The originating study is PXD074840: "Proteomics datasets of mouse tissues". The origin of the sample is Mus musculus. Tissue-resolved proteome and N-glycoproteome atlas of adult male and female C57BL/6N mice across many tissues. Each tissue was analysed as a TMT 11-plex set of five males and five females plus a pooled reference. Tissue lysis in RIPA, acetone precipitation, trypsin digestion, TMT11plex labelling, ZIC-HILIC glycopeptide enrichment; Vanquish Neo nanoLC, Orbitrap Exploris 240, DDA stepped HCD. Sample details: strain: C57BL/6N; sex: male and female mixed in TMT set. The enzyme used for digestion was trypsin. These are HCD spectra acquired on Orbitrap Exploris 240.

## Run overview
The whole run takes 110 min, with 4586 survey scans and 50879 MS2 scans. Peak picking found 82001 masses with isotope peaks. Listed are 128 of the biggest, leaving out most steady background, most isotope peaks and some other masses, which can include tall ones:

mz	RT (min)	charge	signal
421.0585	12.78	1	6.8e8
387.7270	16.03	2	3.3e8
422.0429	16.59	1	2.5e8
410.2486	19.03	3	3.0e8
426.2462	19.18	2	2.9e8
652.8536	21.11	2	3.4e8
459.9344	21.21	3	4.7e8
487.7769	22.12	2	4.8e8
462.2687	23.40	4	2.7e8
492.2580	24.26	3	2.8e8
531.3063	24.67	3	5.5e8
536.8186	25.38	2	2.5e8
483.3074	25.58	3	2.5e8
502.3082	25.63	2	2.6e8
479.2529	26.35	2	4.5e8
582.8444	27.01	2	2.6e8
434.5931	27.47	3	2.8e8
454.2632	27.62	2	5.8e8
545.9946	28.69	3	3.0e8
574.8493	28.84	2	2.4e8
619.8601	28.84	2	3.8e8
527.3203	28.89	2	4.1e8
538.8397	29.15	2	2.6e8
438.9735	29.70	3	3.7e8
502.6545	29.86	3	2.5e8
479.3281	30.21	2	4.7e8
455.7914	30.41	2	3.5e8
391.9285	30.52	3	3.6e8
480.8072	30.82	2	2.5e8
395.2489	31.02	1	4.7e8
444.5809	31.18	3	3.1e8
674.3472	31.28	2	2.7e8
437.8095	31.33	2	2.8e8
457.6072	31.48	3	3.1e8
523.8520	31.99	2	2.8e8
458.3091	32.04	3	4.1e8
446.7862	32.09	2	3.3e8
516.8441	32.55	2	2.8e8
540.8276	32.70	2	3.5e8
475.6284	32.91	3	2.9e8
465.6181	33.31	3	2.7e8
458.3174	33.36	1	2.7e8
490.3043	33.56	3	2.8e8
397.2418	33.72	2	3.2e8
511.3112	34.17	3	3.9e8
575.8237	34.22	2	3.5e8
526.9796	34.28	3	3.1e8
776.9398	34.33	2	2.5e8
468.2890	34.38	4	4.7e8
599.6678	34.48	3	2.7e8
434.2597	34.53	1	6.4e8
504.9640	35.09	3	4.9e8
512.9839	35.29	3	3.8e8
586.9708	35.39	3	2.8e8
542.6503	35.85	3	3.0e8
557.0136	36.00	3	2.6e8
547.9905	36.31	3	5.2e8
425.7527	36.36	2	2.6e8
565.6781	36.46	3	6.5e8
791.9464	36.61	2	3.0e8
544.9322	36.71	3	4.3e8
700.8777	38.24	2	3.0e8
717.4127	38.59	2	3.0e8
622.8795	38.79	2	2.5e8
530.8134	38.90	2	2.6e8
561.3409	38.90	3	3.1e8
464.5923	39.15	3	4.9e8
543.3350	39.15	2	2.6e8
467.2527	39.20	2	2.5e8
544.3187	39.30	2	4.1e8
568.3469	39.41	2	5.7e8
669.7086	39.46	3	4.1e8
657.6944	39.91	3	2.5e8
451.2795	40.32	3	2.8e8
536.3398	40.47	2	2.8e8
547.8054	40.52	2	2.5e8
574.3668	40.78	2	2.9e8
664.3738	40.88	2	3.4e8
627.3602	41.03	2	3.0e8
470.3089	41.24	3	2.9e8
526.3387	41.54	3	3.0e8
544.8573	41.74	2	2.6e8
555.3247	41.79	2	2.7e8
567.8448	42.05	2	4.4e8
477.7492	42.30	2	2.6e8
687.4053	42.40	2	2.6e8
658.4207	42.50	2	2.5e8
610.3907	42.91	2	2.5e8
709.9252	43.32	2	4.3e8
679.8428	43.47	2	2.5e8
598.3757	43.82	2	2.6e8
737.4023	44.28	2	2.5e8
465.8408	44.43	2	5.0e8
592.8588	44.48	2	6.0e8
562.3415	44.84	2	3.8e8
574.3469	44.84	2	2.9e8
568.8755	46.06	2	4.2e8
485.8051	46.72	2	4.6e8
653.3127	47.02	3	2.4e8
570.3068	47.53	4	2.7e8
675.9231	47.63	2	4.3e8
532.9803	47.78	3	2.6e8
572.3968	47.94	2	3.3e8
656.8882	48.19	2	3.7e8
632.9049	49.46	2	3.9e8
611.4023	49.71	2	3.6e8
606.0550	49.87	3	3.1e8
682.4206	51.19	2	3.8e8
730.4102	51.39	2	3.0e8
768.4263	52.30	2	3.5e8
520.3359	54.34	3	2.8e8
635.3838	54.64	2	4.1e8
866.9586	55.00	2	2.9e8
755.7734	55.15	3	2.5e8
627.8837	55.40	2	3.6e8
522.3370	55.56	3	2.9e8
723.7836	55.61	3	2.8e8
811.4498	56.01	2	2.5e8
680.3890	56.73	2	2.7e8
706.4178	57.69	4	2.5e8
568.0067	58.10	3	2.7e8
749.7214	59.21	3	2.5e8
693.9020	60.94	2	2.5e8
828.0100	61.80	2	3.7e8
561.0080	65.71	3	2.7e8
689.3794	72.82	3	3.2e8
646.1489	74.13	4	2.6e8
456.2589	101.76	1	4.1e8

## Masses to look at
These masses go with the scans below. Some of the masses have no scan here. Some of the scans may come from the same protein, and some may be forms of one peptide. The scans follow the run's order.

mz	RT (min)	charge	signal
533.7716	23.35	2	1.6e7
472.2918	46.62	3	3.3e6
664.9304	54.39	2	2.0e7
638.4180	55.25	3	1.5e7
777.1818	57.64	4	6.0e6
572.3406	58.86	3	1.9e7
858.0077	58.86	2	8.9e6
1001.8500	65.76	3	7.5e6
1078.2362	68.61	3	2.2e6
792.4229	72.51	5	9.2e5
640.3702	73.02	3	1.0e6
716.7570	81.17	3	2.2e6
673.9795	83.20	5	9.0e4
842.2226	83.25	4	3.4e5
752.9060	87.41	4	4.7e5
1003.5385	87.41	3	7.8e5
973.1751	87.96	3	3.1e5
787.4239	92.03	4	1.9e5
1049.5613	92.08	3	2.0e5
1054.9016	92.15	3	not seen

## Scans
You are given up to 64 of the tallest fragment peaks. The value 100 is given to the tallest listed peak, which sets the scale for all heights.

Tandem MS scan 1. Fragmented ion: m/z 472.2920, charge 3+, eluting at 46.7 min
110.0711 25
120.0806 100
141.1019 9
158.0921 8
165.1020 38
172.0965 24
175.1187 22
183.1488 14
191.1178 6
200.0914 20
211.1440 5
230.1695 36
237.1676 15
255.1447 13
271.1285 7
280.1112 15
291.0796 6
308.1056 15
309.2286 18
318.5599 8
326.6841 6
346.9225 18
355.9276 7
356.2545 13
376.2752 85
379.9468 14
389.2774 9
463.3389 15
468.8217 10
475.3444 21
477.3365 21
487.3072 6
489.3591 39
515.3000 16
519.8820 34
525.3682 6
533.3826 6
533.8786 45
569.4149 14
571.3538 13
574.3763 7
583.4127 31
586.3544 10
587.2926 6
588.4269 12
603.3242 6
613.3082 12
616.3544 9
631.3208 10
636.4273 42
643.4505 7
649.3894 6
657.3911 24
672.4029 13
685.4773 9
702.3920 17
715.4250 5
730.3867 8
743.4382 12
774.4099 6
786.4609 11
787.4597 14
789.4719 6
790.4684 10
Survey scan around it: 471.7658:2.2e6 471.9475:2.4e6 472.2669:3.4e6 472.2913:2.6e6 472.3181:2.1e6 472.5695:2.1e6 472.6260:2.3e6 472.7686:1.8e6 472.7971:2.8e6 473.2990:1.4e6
Sequence: REFPTVPLVK(tmt), probability 0.99
Source protein: UTP--glucose-1-phosphate uridylyltransferase (Ugp2, Q91ZJ5)
Labelled peaks:
m/z 376.2752: y1
m/z 475.3444: y2
m/z 588.4269: y3
m/z 685.4773: y4
m/z 631.3208: b5
m/z 730.3867: b6
m/z 613.3082: b5-18
m/z 603.3242: a5
m/z 702.3920: a6
m/z 120.0806: Imm-F
m/z 230.1695: cleaved tag

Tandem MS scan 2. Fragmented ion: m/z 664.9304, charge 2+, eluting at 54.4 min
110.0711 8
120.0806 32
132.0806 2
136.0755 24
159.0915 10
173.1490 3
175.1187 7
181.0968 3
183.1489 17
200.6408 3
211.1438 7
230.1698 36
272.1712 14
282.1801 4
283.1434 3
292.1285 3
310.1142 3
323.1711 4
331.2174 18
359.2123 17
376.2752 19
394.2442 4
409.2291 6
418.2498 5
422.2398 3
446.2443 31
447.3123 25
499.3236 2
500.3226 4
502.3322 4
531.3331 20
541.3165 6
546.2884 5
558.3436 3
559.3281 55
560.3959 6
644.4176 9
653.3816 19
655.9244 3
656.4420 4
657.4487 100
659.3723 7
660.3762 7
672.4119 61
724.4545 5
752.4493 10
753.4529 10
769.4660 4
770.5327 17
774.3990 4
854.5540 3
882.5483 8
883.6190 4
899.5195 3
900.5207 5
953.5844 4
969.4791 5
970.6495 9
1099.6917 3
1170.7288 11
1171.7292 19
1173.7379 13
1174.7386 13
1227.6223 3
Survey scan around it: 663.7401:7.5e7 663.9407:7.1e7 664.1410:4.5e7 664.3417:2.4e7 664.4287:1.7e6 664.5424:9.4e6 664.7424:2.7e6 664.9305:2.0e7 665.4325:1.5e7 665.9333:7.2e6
Sequence: (tmt)-ESLLPIAK(tmt), probability 0.99
Source protein: UTP--glucose-1-phosphate uridylyltransferase (Ugp2, Q91ZJ5)
Labelled peaks:
m/z 376.2752: y1
m/z 447.3123: y2
m/z 560.3959: y3
m/z 657.4487: y4
m/z 770.5327: y5
m/z 883.6190: y6
m/z 970.6495: y7
m/z 359.2123: b1
m/z 446.2443: b2
m/z 559.3281: b3
m/z 672.4119: b4
m/z 769.4660: b5
m/z 882.5483: b6
m/z 953.5844: b7
m/z 541.3165: b3-18
m/z 331.2174: a1
m/z 418.2498: a2
m/z 531.3331: a3
m/z 644.4176: a4
m/z 854.5540: a6
m/z 655.9244: p-18^2
m/z 183.1489: internal-LP-28
m/z 211.1438: internal-LP
m/z 282.1801: internal-PIA
m/z 230.1698: cleaved tag

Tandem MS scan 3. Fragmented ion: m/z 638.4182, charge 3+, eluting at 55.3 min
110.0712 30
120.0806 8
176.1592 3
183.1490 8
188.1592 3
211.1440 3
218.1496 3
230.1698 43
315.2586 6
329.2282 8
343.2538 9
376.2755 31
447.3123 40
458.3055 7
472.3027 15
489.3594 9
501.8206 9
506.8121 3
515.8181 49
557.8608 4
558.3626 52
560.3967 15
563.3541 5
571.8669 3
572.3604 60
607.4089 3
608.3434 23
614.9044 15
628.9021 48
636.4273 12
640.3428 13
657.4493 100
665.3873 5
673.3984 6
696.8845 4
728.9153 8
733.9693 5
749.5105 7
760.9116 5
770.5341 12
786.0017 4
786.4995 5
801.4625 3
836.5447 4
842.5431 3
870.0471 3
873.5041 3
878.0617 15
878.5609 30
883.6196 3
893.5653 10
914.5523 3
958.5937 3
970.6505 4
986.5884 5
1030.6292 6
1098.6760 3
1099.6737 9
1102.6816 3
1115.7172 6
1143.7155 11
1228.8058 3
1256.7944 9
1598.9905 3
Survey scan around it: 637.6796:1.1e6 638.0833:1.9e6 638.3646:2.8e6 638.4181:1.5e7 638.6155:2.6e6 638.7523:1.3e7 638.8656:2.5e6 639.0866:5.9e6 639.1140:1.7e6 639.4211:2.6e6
Relative to scan 2, the neutral mass is about 584.39 Da heavier. Recurring here: that scan's y1, y2, y3, y4, y5, y6 and y7. Moved by the same mass: that scan's b2 to 1030.6292 (b5 here), b3 to 1143.7155 (b6 here), b4 to 1256.7944 (b7 here).
Sequence: (tmt)-INK(tmt)ESLLPIAK(tmt), probability 0.99
Source protein: UTP--glucose-1-phosphate uridylyltransferase (Ugp2, Q91ZJ5)
Labelled peaks:
m/z 376.2755: y1
m/z 447.3123: y2
m/z 560.3967: y3
m/z 657.4493: y4
m/z 329.2282: y4^2
m/z 770.5341: y5
m/z 883.6196: y6
m/z 970.6505: y7
m/z 786.0017: y10^2
m/z 343.2538: b1
m/z 472.3027: b4^2
m/z 1030.6292: b5
m/z 515.8181: b5^2
m/z 1143.7155: b6
m/z 572.3604: b6^2
m/z 1256.7944: b7
m/z 628.9021: b7^2
m/z 733.9693: b9^2
m/z 506.8121: b5-18^2
m/z 563.3541: b6-18^2
m/z 315.2586: a1
m/z 1115.7172: a6
m/z 1228.8058: a7
m/z 183.1490: internal-LP-28
m/z 211.1440: internal-LP
m/z 230.1698: cleaved tag
m/z 786.4995: y10^2+i

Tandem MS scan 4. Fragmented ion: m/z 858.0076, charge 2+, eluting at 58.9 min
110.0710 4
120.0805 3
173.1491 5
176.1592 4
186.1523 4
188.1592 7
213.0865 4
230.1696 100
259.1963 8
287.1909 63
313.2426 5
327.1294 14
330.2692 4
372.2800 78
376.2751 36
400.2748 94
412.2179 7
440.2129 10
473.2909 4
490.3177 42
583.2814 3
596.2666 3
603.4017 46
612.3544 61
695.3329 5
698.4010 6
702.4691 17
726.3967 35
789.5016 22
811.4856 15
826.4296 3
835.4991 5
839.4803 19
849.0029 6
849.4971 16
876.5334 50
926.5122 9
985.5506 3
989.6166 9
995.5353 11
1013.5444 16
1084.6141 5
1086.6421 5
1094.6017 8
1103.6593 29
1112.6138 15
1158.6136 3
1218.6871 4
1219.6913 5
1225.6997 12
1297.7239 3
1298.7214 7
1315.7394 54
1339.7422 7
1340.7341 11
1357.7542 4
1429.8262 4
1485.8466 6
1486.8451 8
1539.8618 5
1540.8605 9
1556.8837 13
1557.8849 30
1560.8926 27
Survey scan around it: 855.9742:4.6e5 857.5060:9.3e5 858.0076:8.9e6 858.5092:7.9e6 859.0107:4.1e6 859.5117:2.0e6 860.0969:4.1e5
Sequence: (tmt)-GLPDNISSVLNK(tmt), probability 0.99
Source protein: UTP--glucose-1-phosphate uridylyltransferase (Ugp2, Q91ZJ5)
Labelled peaks:
m/z 376.2751: y1
m/z 490.3177: y2
m/z 603.4017: y3
m/z 702.4691: y4
m/z 789.5016: y5
m/z 876.5334: y6
m/z 989.6166: y7
m/z 1103.6593: y8
m/z 1218.6871: y9
m/z 1315.7394: y10
m/z 287.1909: b1
m/z 400.2748: b2
m/z 612.3544: b4
m/z 726.3967: b5
m/z 839.4803: b6
m/z 926.5122: b7
m/z 1013.5444: b8
m/z 1112.6138: b9
m/z 1225.6997: b10
m/z 1339.7422: b11
m/z 473.2909: y2-17
m/z 1086.6421: y8-17
m/z 1297.7239: y10-18
m/z 1298.7214: y10-17
m/z 995.5353: b8-18
m/z 1094.6017: b9-18
m/z 259.1963: a1
m/z 372.2800: a2
m/z 698.4010: a5
m/z 811.4856: a6
m/z 985.5506: a8
m/z 1084.6141: a9
m/z 849.0029: p-18^2
m/z 849.4971: p-17^2
m/z 213.0865: internal-PD
m/z 327.1294: internal-PDN
m/z 440.2129: internal-LPDN
m/z 230.1696: cleaved tag
m/z 1219.6913: y9+i
m/z 1340.7341: b11+i

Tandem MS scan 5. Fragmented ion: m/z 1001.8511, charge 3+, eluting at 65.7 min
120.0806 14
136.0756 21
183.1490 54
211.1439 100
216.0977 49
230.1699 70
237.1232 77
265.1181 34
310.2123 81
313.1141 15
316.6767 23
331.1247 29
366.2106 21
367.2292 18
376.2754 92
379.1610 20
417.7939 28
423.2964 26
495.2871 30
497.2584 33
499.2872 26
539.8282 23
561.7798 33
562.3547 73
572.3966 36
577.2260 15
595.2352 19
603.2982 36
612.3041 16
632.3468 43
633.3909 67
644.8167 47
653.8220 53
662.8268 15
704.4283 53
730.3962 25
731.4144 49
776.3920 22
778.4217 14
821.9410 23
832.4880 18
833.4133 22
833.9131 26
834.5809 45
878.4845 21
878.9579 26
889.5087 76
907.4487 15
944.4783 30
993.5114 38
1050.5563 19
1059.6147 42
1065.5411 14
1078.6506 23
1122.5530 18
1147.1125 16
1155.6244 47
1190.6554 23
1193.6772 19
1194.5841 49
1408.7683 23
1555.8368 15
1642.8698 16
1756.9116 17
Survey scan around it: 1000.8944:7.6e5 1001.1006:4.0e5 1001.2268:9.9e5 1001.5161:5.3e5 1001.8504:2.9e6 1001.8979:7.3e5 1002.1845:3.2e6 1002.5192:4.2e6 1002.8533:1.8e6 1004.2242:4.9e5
Sequence: TYNTDVPLVLMNSFNTDEDTK(tmt)K(tmt), probability 0.99
Source protein: UTP--glucose-1-phosphate uridylyltransferase (Ugp2, Q91ZJ5)
Labelled peaks:
m/z 376.2754: y1
m/z 834.5809: y3
m/z 417.7939: y3^2
m/z 1078.6506: y5
m/z 539.8282: y5^2
m/z 1193.6772: y6
m/z 1408.7683: y8
m/z 1555.8368: y9
m/z 778.4217: y9^2
m/z 1642.8698: y10
m/z 821.9410: y10^2
m/z 1756.9116: y11
m/z 878.9579: y11^2
m/z 944.4783: y12^2
m/z 1050.5563: y14^2
m/z 1155.6244: y16^2
m/z 265.1181: b2
m/z 379.1610: b3
m/z 595.2352: b5
m/z 1147.1125: y16-17^2
m/z 577.2260: b5-18
m/z 237.1232: a2
m/z 310.2123: internal-VPL
m/z 313.1141: internal-NTD-18
m/z 331.1247: internal-NTD
m/z 423.2964: internal-PLVL
m/z 120.0806: Imm-F
m/z 136.0756: Imm-Y
m/z 230.1699: cleaved tag
Likely also present: (tmt)-HQHVFDETTLNNFMGLGQAAWK(tmt), charge 3, m/z 1001.52; its peaks: b2 495.2871, y2 562.3547, b3 632.3468, y3 633.3909, y4 704.4283, b4 731.4144, y5 832.4880, b5 878.4845, y6 889.5087, b6 993.5114, y8 1059.6147, b7 1122.5530, y9 1190.6554

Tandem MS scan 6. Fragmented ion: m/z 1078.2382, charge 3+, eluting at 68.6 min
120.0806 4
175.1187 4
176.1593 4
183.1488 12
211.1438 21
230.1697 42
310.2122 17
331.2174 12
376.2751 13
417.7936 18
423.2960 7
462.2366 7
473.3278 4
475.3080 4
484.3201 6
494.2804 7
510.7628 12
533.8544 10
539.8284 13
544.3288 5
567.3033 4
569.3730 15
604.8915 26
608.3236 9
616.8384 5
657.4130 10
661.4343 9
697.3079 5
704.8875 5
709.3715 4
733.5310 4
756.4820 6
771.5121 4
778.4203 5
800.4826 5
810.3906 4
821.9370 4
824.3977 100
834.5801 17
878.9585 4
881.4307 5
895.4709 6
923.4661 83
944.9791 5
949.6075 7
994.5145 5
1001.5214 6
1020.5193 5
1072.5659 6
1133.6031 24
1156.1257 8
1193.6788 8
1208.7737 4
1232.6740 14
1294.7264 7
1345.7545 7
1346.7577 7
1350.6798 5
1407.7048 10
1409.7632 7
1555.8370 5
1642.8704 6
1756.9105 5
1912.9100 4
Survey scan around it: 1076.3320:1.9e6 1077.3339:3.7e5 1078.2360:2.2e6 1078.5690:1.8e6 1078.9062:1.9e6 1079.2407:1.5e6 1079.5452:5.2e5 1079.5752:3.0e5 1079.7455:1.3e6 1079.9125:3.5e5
Relative to scan 5, the neutral mass is about 229.16 Da heavier. The peaks in common include scan 5's y5^2, y6, y9, y9^2, y10, y10^2, y11 and y11^2. Shifted by that mass: that scan's b2 to 494.2804, b3 to 608.3236, b5 to 824.3977.
Sequence: (tmt)-TYNTDVPLVLMNSFNTDEDTK(tmt)K(tmt), probability 0.99
Source protein: UTP--glucose-1-phosphate uridylyltransferase (Ugp2, Q91ZJ5)
Labelled peaks:
m/z 376.2751: y1
m/z 733.5310: y2
m/z 834.5801: y3
m/z 417.7936: y3^2
m/z 949.6075: y4
m/z 475.3080: y4^2
m/z 539.8284: y5^2
m/z 1193.6788: y6
m/z 1294.7264: y7
m/z 704.8875: y8^2
m/z 1555.8370: y9
m/z 778.4203: y9^2
m/z 1642.8704: y10
m/z 821.9370: y10^2
m/z 1756.9105: y11
m/z 878.9585: y11^2
m/z 331.2174: b1
m/z 494.2804: b2
m/z 608.3236: b3
m/z 709.3715: b4
m/z 824.3977: b5
m/z 923.4661: b6
m/z 1020.5193: b7
m/z 1133.6031: b8
m/z 1232.6740: b9
m/z 1345.7545: b10
m/z 895.4709: a6
m/z 1072.5659: p-17^3
m/z 183.1488: internal-PL-28
m/z 211.1438: internal-PL
m/z 310.2122: internal-VPL
m/z 423.2960: internal-PLVL
m/z 120.0806: Imm-F
m/z 230.1697: cleaved tag
m/z 1346.7577: b10+i
Likely also present: (tmt)-SPK(tmt)PVVAAISGSC(cam)LGGGLELAIAC(cam)QYR, charge 3, m/z 1078.26; its peaks: y1 175.1187, y5 697.3079, b3 771.5121, y6 810.3906, y7 881.4307, y8 994.5145, b8 1208.7737, y12 1350.6798, y13 1407.7048

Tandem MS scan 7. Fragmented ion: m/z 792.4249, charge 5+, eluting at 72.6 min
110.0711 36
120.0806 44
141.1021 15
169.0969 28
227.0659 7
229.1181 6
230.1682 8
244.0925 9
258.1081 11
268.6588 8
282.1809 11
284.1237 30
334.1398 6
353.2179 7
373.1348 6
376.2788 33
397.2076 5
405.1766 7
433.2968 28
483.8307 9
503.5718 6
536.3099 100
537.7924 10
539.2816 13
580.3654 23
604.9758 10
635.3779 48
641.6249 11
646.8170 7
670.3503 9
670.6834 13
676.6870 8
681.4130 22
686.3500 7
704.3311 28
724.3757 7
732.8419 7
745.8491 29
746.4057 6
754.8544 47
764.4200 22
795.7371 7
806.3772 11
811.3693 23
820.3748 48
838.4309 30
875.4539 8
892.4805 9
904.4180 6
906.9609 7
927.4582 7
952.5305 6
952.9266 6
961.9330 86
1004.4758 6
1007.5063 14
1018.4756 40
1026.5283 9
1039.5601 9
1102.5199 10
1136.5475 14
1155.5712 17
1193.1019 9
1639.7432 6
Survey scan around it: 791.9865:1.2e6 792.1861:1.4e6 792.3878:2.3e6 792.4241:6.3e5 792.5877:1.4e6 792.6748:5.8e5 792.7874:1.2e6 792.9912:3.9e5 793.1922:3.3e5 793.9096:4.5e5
Sequence: (tmt)-VQDYLRRFESIPDM(ox)LELDHLTVSGDVTFGK(tmt) via the M+3 peak, probability 0.55
Source protein: UTP--glucose-1-phosphate uridylyltransferase (Ugp2, Q91ZJ5), if the peptide is right
Labelled peaks:
m/z 376.2788: y1
m/z 433.2968: y2
m/z 580.3654: y3
m/z 681.4130: y4
m/z 952.5305: y7
m/z 1039.5601: y8
m/z 110.0711: Imm-H
m/z 120.0806: Imm-F
m/z 230.1682: cleaved tag

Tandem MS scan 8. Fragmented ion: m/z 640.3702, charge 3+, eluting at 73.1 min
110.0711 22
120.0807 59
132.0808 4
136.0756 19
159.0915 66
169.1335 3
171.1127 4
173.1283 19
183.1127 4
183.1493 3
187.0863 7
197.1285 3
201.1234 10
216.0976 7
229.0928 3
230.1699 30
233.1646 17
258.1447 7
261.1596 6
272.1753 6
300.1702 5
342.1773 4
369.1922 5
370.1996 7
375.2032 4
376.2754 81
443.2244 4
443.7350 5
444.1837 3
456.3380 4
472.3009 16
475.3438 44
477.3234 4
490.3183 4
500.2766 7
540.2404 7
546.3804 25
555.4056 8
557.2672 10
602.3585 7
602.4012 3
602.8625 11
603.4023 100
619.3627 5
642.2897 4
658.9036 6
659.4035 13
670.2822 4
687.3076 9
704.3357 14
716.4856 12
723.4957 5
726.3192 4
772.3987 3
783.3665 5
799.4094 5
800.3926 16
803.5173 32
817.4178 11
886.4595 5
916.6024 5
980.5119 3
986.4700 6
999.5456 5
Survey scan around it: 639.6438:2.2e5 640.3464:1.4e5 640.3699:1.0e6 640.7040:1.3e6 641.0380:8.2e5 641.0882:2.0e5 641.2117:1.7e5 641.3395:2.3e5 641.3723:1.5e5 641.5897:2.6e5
Sequence: IFNTNNLWISLGAVK(tmt), probability 0.99
Source protein: UTP--glucose-1-phosphate uridylyltransferase (Ugp2, Q91ZJ5)
Labelled peaks:
m/z 376.2754: y1
m/z 475.3438: y2
m/z 546.3804: y3
m/z 603.4023: y4
m/z 716.4856: y5
m/z 803.5173: y6
m/z 916.6024: y7
m/z 261.1596: b2
m/z 375.2032: b3
m/z 704.3357: b6
m/z 817.4178: b7
m/z 687.3076: b6-17
m/z 799.4094: b7-18
m/z 800.3926: b7-17
m/z 986.4700: b8-17
m/z 233.1646: a2
m/z 171.1127: internal-LG
m/z 173.1283: internal-IS-28
m/z 183.1127: internal-IS-18
m/z 201.1234: internal-IS
m/z 216.0976: internal-NT
m/z 229.0928: internal-NN
m/z 258.1447: internal-SLG
m/z 272.1753: internal-LW-28
m/z 300.1702: internal-LW
m/z 342.1773: internal-NNL
m/z 443.2244: internal-TNNL
m/z 444.1837: internal-NTNN
m/z 120.0807: Imm-F
m/z 159.0915: Imm-W
m/z 230.1699: cleaved tag

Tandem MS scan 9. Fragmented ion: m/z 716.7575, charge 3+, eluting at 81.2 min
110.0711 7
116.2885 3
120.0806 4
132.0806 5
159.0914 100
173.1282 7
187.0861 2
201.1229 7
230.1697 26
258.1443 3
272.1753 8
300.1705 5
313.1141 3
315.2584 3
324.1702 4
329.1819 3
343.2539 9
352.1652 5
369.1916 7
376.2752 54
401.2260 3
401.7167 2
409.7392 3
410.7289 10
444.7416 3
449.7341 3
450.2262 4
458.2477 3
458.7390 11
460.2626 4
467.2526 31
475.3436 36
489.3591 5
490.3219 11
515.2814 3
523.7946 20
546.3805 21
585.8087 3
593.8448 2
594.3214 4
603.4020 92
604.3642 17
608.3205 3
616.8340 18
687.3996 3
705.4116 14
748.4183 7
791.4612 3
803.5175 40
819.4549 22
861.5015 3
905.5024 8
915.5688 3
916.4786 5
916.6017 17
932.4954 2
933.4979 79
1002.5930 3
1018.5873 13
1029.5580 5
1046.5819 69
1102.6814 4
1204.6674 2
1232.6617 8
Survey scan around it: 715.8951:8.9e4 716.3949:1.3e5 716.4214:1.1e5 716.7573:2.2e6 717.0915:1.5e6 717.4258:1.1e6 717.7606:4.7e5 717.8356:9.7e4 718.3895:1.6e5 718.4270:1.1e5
Compared with scan 8, this peptide measures about 229.16 Da heavier. The peaks in common include scan 8's y1, y2, y3, y4, y6 and y7. Shifted by that mass: that scan's b2 to 490.3219, b3 to 604.3642, b6 to 933.4979, b7 to 1046.5819.
Sequence: (tmt)-IFNTNNLWISLGAVK(tmt), probability 0.99
Source protein: UTP--glucose-1-phosphate uridylyltransferase (Ugp2, Q91ZJ5)
Labelled peaks:
m/z 376.2752: y1
m/z 475.3436: y2
m/z 546.3805: y3
m/z 603.4020: y4
m/z 803.5175: y6
m/z 916.6017: y7
m/z 1102.6814: y8
m/z 343.2539: b1
m/z 490.3219: b2
m/z 604.3642: b3
m/z 705.4116: b4
m/z 819.4549: b5
m/z 933.4979: b6
m/z 1046.5819: b7
m/z 1232.6617: b8
m/z 687.3996: b4-18
m/z 916.4786: b6-17
m/z 1029.5580: b7-17
m/z 315.2584: a1
m/z 791.4612: a5
m/z 905.5024: a6
m/z 1018.5873: a7
m/z 1204.6674: a8
m/z 173.1282: internal-IS-28
m/z 201.1229: internal-IS
m/z 258.1443: internal-SLG
m/z 272.1753: internal-LW-28
m/z 300.1705: internal-LW
m/z 329.1819: internal-SLGA
m/z 120.0806: Imm-F
m/z 159.0914: Imm-W
m/z 230.1697: cleaved tag

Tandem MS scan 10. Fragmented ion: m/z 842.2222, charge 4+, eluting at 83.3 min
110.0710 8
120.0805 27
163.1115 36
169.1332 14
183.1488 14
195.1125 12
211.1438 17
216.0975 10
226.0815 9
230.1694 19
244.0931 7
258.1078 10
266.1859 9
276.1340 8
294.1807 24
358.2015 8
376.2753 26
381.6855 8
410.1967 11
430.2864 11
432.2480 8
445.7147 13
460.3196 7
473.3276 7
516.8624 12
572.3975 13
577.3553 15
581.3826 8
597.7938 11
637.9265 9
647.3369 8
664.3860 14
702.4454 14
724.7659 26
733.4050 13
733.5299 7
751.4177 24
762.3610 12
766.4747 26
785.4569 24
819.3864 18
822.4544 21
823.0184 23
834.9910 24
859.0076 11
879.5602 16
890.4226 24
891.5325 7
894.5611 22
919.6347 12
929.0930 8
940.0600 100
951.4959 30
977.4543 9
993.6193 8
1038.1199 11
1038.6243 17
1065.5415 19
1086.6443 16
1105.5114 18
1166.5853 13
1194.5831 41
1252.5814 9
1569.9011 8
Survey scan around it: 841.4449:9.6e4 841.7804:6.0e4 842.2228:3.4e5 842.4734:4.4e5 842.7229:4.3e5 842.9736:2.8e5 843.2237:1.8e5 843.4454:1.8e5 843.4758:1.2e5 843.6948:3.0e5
Sequence: (tmt)-AMSQDGASQFQEVILQELELSVK(tmt)K(tmt), probability 0.99
Source protein: UTP--glucose-1-phosphate uridylyltransferase (Ugp2, Q91ZJ5)
Labelled peaks:
m/z 376.2753: y1
m/z 733.5299: y2
m/z 919.6347: y4
m/z 460.3196: y4^2
m/z 516.8624: y5^2
m/z 581.3826: y6^2
m/z 637.9265: y7^2
m/z 702.4454: y8^2
m/z 766.4747: y9^2
m/z 823.0184: y10^2
m/z 879.5602: y11^2
m/z 929.0930: y12^2
m/z 993.6193: y13^2
m/z 432.2480: b2
m/z 647.3369: b4
m/z 762.3610: b5
m/z 819.3864: b6
m/z 890.4226: b7
m/z 977.4543: b8
m/z 1105.5114: b9
m/z 1252.5814: b10
m/z 216.0975: internal-GAS
m/z 244.0931: internal-DGA
m/z 120.0805: Imm-F
m/z 230.1694: cleaved tag

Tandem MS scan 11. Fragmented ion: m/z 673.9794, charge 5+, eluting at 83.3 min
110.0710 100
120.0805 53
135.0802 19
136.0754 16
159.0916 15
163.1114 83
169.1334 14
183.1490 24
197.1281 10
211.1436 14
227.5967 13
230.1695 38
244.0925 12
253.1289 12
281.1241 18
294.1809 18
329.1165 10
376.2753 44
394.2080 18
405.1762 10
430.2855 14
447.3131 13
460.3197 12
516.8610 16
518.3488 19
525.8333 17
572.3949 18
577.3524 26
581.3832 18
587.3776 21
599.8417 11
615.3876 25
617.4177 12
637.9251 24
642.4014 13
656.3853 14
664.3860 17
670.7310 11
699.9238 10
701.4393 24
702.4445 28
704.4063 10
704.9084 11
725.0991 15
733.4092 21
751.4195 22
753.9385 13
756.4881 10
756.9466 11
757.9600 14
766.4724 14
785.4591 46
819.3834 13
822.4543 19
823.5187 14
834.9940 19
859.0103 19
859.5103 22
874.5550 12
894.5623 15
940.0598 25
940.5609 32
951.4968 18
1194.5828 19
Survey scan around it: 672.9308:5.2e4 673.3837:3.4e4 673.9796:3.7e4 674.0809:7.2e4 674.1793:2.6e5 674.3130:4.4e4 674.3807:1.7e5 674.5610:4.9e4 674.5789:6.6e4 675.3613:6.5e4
The same neutral mass as scan 10, at another charge and at about the same time. Recurring here: that scan's b6, y1, y4^2, y5^2, y6^2, y7^2, y8^2 and y9^2.
Sequence: (tmt)-AMSQDGASQFQEVILQELELSVK(tmt)K(tmt), probability 0.90
Source protein: UTP--glucose-1-phosphate uridylyltransferase (Ugp2, Q91ZJ5)
Labelled peaks:
m/z 376.2753: y1
m/z 460.3197: y4^2
m/z 516.8610: y5^2
m/z 581.3832: y6^2
m/z 637.9251: y7^2
m/z 702.4445: y8^2
m/z 766.4724: y9^2
m/z 819.3834: b6
m/z 757.9600: y9-17^2
m/z 120.0805: Imm-F
m/z 230.1695: cleaved tag

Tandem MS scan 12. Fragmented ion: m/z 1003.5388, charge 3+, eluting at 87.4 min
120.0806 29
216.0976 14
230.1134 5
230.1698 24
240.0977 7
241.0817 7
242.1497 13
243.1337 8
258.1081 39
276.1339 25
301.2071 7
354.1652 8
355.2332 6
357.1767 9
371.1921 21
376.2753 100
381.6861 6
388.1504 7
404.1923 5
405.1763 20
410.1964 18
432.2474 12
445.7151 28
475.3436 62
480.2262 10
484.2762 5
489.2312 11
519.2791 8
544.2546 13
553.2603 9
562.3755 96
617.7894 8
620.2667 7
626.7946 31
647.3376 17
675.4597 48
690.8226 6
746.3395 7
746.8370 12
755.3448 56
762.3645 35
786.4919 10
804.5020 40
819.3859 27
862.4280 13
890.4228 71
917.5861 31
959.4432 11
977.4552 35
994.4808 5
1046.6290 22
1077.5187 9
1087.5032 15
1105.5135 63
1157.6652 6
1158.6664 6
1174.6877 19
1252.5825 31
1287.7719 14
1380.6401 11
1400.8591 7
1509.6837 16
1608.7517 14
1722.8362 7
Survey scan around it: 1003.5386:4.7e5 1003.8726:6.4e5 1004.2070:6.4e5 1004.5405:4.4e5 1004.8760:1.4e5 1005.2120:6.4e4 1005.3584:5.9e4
Against scan 10, the neutral mass is about 357.27 Da lighter. Shared peaks include that scan's b4, b5, b6, b7, b8, b9, b10 and y1. Shifted by that mass: that scan's y4 to 562.3755 (y3 here).
Sequence: (tmt)-AMSQDGASQFQEVILQELELSVK(tmt), probability 0.99
Source protein: UTP--glucose-1-phosphate uridylyltransferase (Ugp2, Q91ZJ5)
Labelled peaks:
m/z 376.2753: y1
m/z 475.3436: y2
m/z 562.3755: y3
m/z 675.4597: y4
m/z 804.5020: y5
m/z 917.5861: y6
m/z 1046.6290: y7
m/z 1174.6877: y8
m/z 1287.7719: y9
m/z 1400.8591: y10
m/z 301.2071: b1
m/z 432.2474: b2
m/z 519.2791: b3
m/z 647.3376: b4
m/z 762.3645: b5
m/z 819.3859: b6
m/z 890.4228: b7
m/z 977.4552: b8
m/z 1105.5135: b9
m/z 1252.5825: b10
m/z 1380.6401: b11
m/z 1509.6837: b12
m/z 1608.7517: b13
m/z 786.4919: y5-18
m/z 1157.6652: y8-17
m/z 959.4432: b8-18
m/z 1087.5032: b9-18
m/z 862.4280: a7
m/z 1077.5187: a9
m/z 216.0976: internal-SQ
m/z 230.1134: internal-QE-28
m/z 240.0977: internal-QE-18
m/z 242.1497: internal-LQ
m/z 243.1337: internal-EL
m/z 258.1081: internal-QE
m/z 276.1339: internal-QF
m/z 355.2332: internal-ILQ
m/z 357.1767: internal-QEV
m/z 371.1921: internal-LQE
m/z 404.1923: internal-QFQ
m/z 405.1763: internal-FQE
m/z 484.2762: internal-ILQE
m/z 120.0806: Imm-F
m/z 230.1698: cleaved tag
m/z 1158.6664: y8-17+i

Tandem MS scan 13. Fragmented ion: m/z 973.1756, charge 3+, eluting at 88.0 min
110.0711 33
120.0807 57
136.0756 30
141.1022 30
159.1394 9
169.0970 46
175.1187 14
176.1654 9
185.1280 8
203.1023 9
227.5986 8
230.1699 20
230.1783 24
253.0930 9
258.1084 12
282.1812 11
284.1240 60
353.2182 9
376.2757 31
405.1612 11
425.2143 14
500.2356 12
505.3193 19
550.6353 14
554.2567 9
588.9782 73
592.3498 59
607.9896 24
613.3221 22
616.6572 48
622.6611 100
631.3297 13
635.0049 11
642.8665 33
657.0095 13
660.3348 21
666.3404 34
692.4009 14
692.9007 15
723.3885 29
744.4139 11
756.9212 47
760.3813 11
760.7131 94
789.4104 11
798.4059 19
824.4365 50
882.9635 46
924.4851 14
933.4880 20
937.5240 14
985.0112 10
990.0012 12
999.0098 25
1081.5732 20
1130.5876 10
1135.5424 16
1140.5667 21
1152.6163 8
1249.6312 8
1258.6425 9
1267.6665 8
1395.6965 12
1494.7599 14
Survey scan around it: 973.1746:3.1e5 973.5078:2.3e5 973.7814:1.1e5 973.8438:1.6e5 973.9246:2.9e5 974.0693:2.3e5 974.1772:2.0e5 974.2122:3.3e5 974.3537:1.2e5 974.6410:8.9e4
Sequence: TTSDLLLVMSNLYSLNAGSLTMSEK(tmt), probability 0.99
Source protein: UTP--glucose-1-phosphate uridylyltransferase (Ugp2, Q91ZJ5)
Labelled peaks:
m/z 376.2757: y1
m/z 505.3193: y2
m/z 592.3498: y3
m/z 723.3885: y4
m/z 824.4365: y5
m/z 937.5240: y6
m/z 1081.5732: y8
m/z 1152.6163: y9
m/z 203.1023: b2
m/z 405.1612: b4
m/z 631.3297: b6
m/z 744.4139: b7
m/z 1249.6312: y10-17
m/z 500.2356: b5-18
m/z 613.3221: b6-18
m/z 136.0756: Imm-Y
m/z 230.1699: cleaved tag

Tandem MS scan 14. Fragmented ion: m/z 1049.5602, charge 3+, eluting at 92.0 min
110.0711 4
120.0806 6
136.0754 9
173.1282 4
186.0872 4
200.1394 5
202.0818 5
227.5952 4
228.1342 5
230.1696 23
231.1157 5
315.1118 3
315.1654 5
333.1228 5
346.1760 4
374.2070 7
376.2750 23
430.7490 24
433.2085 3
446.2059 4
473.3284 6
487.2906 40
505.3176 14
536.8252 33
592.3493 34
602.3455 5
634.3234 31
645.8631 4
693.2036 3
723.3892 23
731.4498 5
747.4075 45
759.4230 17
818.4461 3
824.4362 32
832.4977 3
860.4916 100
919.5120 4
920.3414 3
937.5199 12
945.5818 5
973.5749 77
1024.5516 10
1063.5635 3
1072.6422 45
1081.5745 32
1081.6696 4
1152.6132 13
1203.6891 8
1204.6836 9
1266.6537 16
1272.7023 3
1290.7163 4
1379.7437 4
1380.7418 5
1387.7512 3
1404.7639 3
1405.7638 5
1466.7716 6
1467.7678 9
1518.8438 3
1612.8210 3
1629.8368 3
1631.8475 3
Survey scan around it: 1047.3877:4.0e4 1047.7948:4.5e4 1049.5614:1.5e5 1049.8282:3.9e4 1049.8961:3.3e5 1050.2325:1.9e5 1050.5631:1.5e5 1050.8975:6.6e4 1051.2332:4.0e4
Against scan 13, this peptide measures about 229.15 Da heavier. The peaks in common include scan 13's y1, y2, y3, y4, y5, y6, y8 and y9. Shifted by that mass: scan 13's b4 to 634.3234, b6 to 860.4916, b7 to 973.5749.
Sequence: (tmt)-TTSDLLLVMSNLYSLNAGSLTMSEK(tmt), probability 0.99
Source protein: UTP--glucose-1-phosphate uridylyltransferase (Ugp2, Q91ZJ5)
Labelled peaks:
m/z 376.2750: y1
m/z 505.3176: y2
m/z 592.3493: y3
m/z 723.3892: y4
m/z 824.4362: y5
m/z 937.5199: y6
m/z 1024.5516: y7
m/z 1081.5745: y8
m/z 1152.6132: y9
m/z 1266.6537: y10
m/z 1379.7437: y11
m/z 1466.7716: y12
m/z 1629.8368: y13
m/z 634.3234: b4
m/z 747.4075: b5
m/z 860.4916: b6
m/z 973.5749: b7
m/z 1072.6422: b8
m/z 1203.6891: b9
m/z 1290.7163: b10
m/z 1404.7639: b11
m/z 919.5120: y6-18
m/z 1063.5635: y8-18
m/z 1272.7023: b10-18
m/z 832.4977: a6
m/z 945.5818: a7
m/z 186.0872: internal-NA
m/z 200.1394: internal-NL-28
m/z 202.0818: internal-SN
m/z 228.1342: internal-NL
m/z 231.1157: internal-VM
m/z 315.1118: internal-MSN-18
m/z 315.1654: internal-SNL
m/z 333.1228: internal-MSN
m/z 346.1760: internal-LTM
m/z 433.2085: internal-SLTM
m/z 446.2059: internal-MSNL
m/z 136.0754: Imm-Y
m/z 230.1696: cleaved tag
m/z 1204.6836: b9+i
m/z 1380.7418: y11+i
m/z 1405.7638: b11+i
m/z 1467.7678: y12+i

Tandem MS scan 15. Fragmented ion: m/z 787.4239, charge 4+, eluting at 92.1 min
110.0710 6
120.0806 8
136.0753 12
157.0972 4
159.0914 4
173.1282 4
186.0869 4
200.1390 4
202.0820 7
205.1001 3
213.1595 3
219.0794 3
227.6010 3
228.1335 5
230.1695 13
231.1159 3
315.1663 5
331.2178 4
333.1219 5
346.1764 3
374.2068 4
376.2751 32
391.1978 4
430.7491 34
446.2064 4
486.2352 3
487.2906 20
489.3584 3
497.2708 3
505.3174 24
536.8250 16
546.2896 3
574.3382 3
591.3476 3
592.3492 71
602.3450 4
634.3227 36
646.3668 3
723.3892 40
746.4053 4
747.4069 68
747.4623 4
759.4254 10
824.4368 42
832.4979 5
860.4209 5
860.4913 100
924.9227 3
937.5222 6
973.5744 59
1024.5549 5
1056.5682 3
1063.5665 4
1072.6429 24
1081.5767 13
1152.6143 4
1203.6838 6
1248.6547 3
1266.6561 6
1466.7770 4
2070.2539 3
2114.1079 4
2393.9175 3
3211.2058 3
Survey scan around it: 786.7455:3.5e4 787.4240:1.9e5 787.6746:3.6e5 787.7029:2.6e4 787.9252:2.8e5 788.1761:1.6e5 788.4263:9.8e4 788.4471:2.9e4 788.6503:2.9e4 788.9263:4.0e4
Same neutral mass as scan 14, at another charge and at about the same time. Recurring here: scan 14's y4, y5, y6, y7, y8, y9, y10 and y12.
Sequence: (tmt)-TTSDLLLVMSNLYSLNAGSLTMSEK(tmt), probability 0.99
Source protein: UTP--glucose-1-phosphate uridylyltransferase (Ugp2, Q91ZJ5)
Labelled peaks:
m/z 376.2751: y1
m/z 505.3174: y2
m/z 592.3492: y3
m/z 723.3892: y4
m/z 824.4368: y5
m/z 937.5222: y6
m/z 1024.5549: y7
m/z 1081.5767: y8
m/z 1152.6143: y9
m/z 1266.6561: y10
m/z 1466.7770: y12
m/z 331.2178: b1
m/z 634.3227: b4
m/z 747.4069: b5
m/z 860.4913: b6
m/z 973.5744: b7
m/z 1072.6429: b8
m/z 1203.6838: b9
m/z 574.3382: y3-18
m/z 1063.5665: y8-18
m/z 1248.6547: y10-18
m/z 832.4979: a6
m/z 186.0869: internal-NA
m/z 200.1390: internal-NL-28
m/z 202.0820: internal-SN
m/z 213.1595: internal-LV
m/z 219.0794: internal-MS
m/z 228.1335: internal-NL
m/z 231.1159: internal-VM
m/z 315.1663: internal-SNL
m/z 333.1219: internal-MSN
m/z 346.1764: internal-LTM
m/z 391.1978: internal-NLY
m/z 446.2064: internal-MSNL
m/z 136.0753: Imm-Y
m/z 230.1695: cleaved tag

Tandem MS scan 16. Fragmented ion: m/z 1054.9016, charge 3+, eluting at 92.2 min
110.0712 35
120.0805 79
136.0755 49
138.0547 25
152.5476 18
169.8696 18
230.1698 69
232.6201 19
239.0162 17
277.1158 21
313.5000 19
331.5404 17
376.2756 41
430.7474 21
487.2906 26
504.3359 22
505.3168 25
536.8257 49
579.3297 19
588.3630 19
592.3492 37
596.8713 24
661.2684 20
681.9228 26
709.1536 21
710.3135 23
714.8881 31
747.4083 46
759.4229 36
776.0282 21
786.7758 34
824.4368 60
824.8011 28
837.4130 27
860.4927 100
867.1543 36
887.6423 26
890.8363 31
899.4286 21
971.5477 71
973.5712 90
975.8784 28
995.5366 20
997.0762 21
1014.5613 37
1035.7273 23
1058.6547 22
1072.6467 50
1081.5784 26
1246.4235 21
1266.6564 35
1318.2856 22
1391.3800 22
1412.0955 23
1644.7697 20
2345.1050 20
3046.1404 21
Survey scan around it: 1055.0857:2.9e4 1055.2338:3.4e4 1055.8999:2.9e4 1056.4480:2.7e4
Against scan 15, the neutral mass is about 16.02 Da heavier. Recurring here: that scan's b7, b8, y1, y2, y3, y5, y8 and y10.
Sequence: (tmt)-TTSDLLLVM(ox)SNLYSLNAGSLTMSEK(tmt), probability 0.90
Source protein: UTP--glucose-1-phosphate uridylyltransferase (Ugp2, Q91ZJ5)
Labelled peaks:
m/z 376.2756: y1
m/z 505.3168: y2
m/z 592.3492: y3
m/z 824.4368: y5
m/z 1081.5784: y8
m/z 1266.6564: y10
m/z 747.4083: b5
m/z 860.4927: b6
m/z 973.5712: b7
m/z 1072.6467: b8
m/z 136.0755: Imm-Y
m/z 230.1698: cleaved tag

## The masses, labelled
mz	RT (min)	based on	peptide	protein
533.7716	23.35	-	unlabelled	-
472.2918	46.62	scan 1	REFPTVPLVK(tmt)	Ugp2
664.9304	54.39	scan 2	(tmt)-ESLLPIAK(tmt)	Ugp2
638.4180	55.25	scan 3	(tmt)-INK(tmt)ESLLPIAK(tmt)	Ugp2
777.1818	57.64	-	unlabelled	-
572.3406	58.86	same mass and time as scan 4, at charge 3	(tmt)-GLPDNISSVLNK(tmt)	Ugp2
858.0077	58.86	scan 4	(tmt)-GLPDNISSVLNK(tmt)	Ugp2
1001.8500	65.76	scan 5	TYNTDVPLVLMNSFNTDEDTK(tmt)K(tmt)	Ugp2
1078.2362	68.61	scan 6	(tmt)-TYNTDVPLVLMNSFNTDEDTK(tmt)K(tmt)	Ugp2
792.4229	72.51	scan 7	(tmt)-VQDYLRRFESIPDM(ox)LELDHLTVSGDVTFGK(tmt) via the M+3 peak (uncertain)	Ugp2, if the peptide is right
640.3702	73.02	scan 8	IFNTNNLWISLGAVK(tmt)	Ugp2
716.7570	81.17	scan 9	(tmt)-IFNTNNLWISLGAVK(tmt)	Ugp2
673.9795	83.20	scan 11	(tmt)-AMSQDGASQFQEVILQELELSVK(tmt)K(tmt)	Ugp2
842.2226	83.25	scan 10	(tmt)-AMSQDGASQFQEVILQELELSVK(tmt)K(tmt)	Ugp2
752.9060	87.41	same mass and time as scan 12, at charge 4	(tmt)-AMSQDGASQFQEVILQELELSVK(tmt)	Ugp2
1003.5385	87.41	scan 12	(tmt)-AMSQDGASQFQEVILQELELSVK(tmt)	Ugp2
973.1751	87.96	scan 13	TTSDLLLVMSNLYSLNAGSLTMSEK(tmt)	Ugp2
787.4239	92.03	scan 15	(tmt)-TTSDLLLVMSNLYSLNAGSLTMSEK(tmt)	Ugp2
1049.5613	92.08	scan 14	(tmt)-TTSDLLLVMSNLYSLNAGSLTMSEK(tmt)	Ugp2
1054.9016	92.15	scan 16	(tmt)-TTSDLLLVM(ox)SNLYSLNAGSLTMSEK(tmt)	Ugp2

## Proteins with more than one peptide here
- Scans 1, 2, 3, 4, 5, 6, 8, 9, 10, 11, 12, 13, 14, 15 and 16: 9 peptides of UTP--glucose-1-phosphate uridylyltransferase (Ugp2, Q91ZJ5). These scans cover residues 11-34, 96-107, 152-173, 196-206, 326-340 and 397-431 of its 508 residues. Scan 7 may belong here too.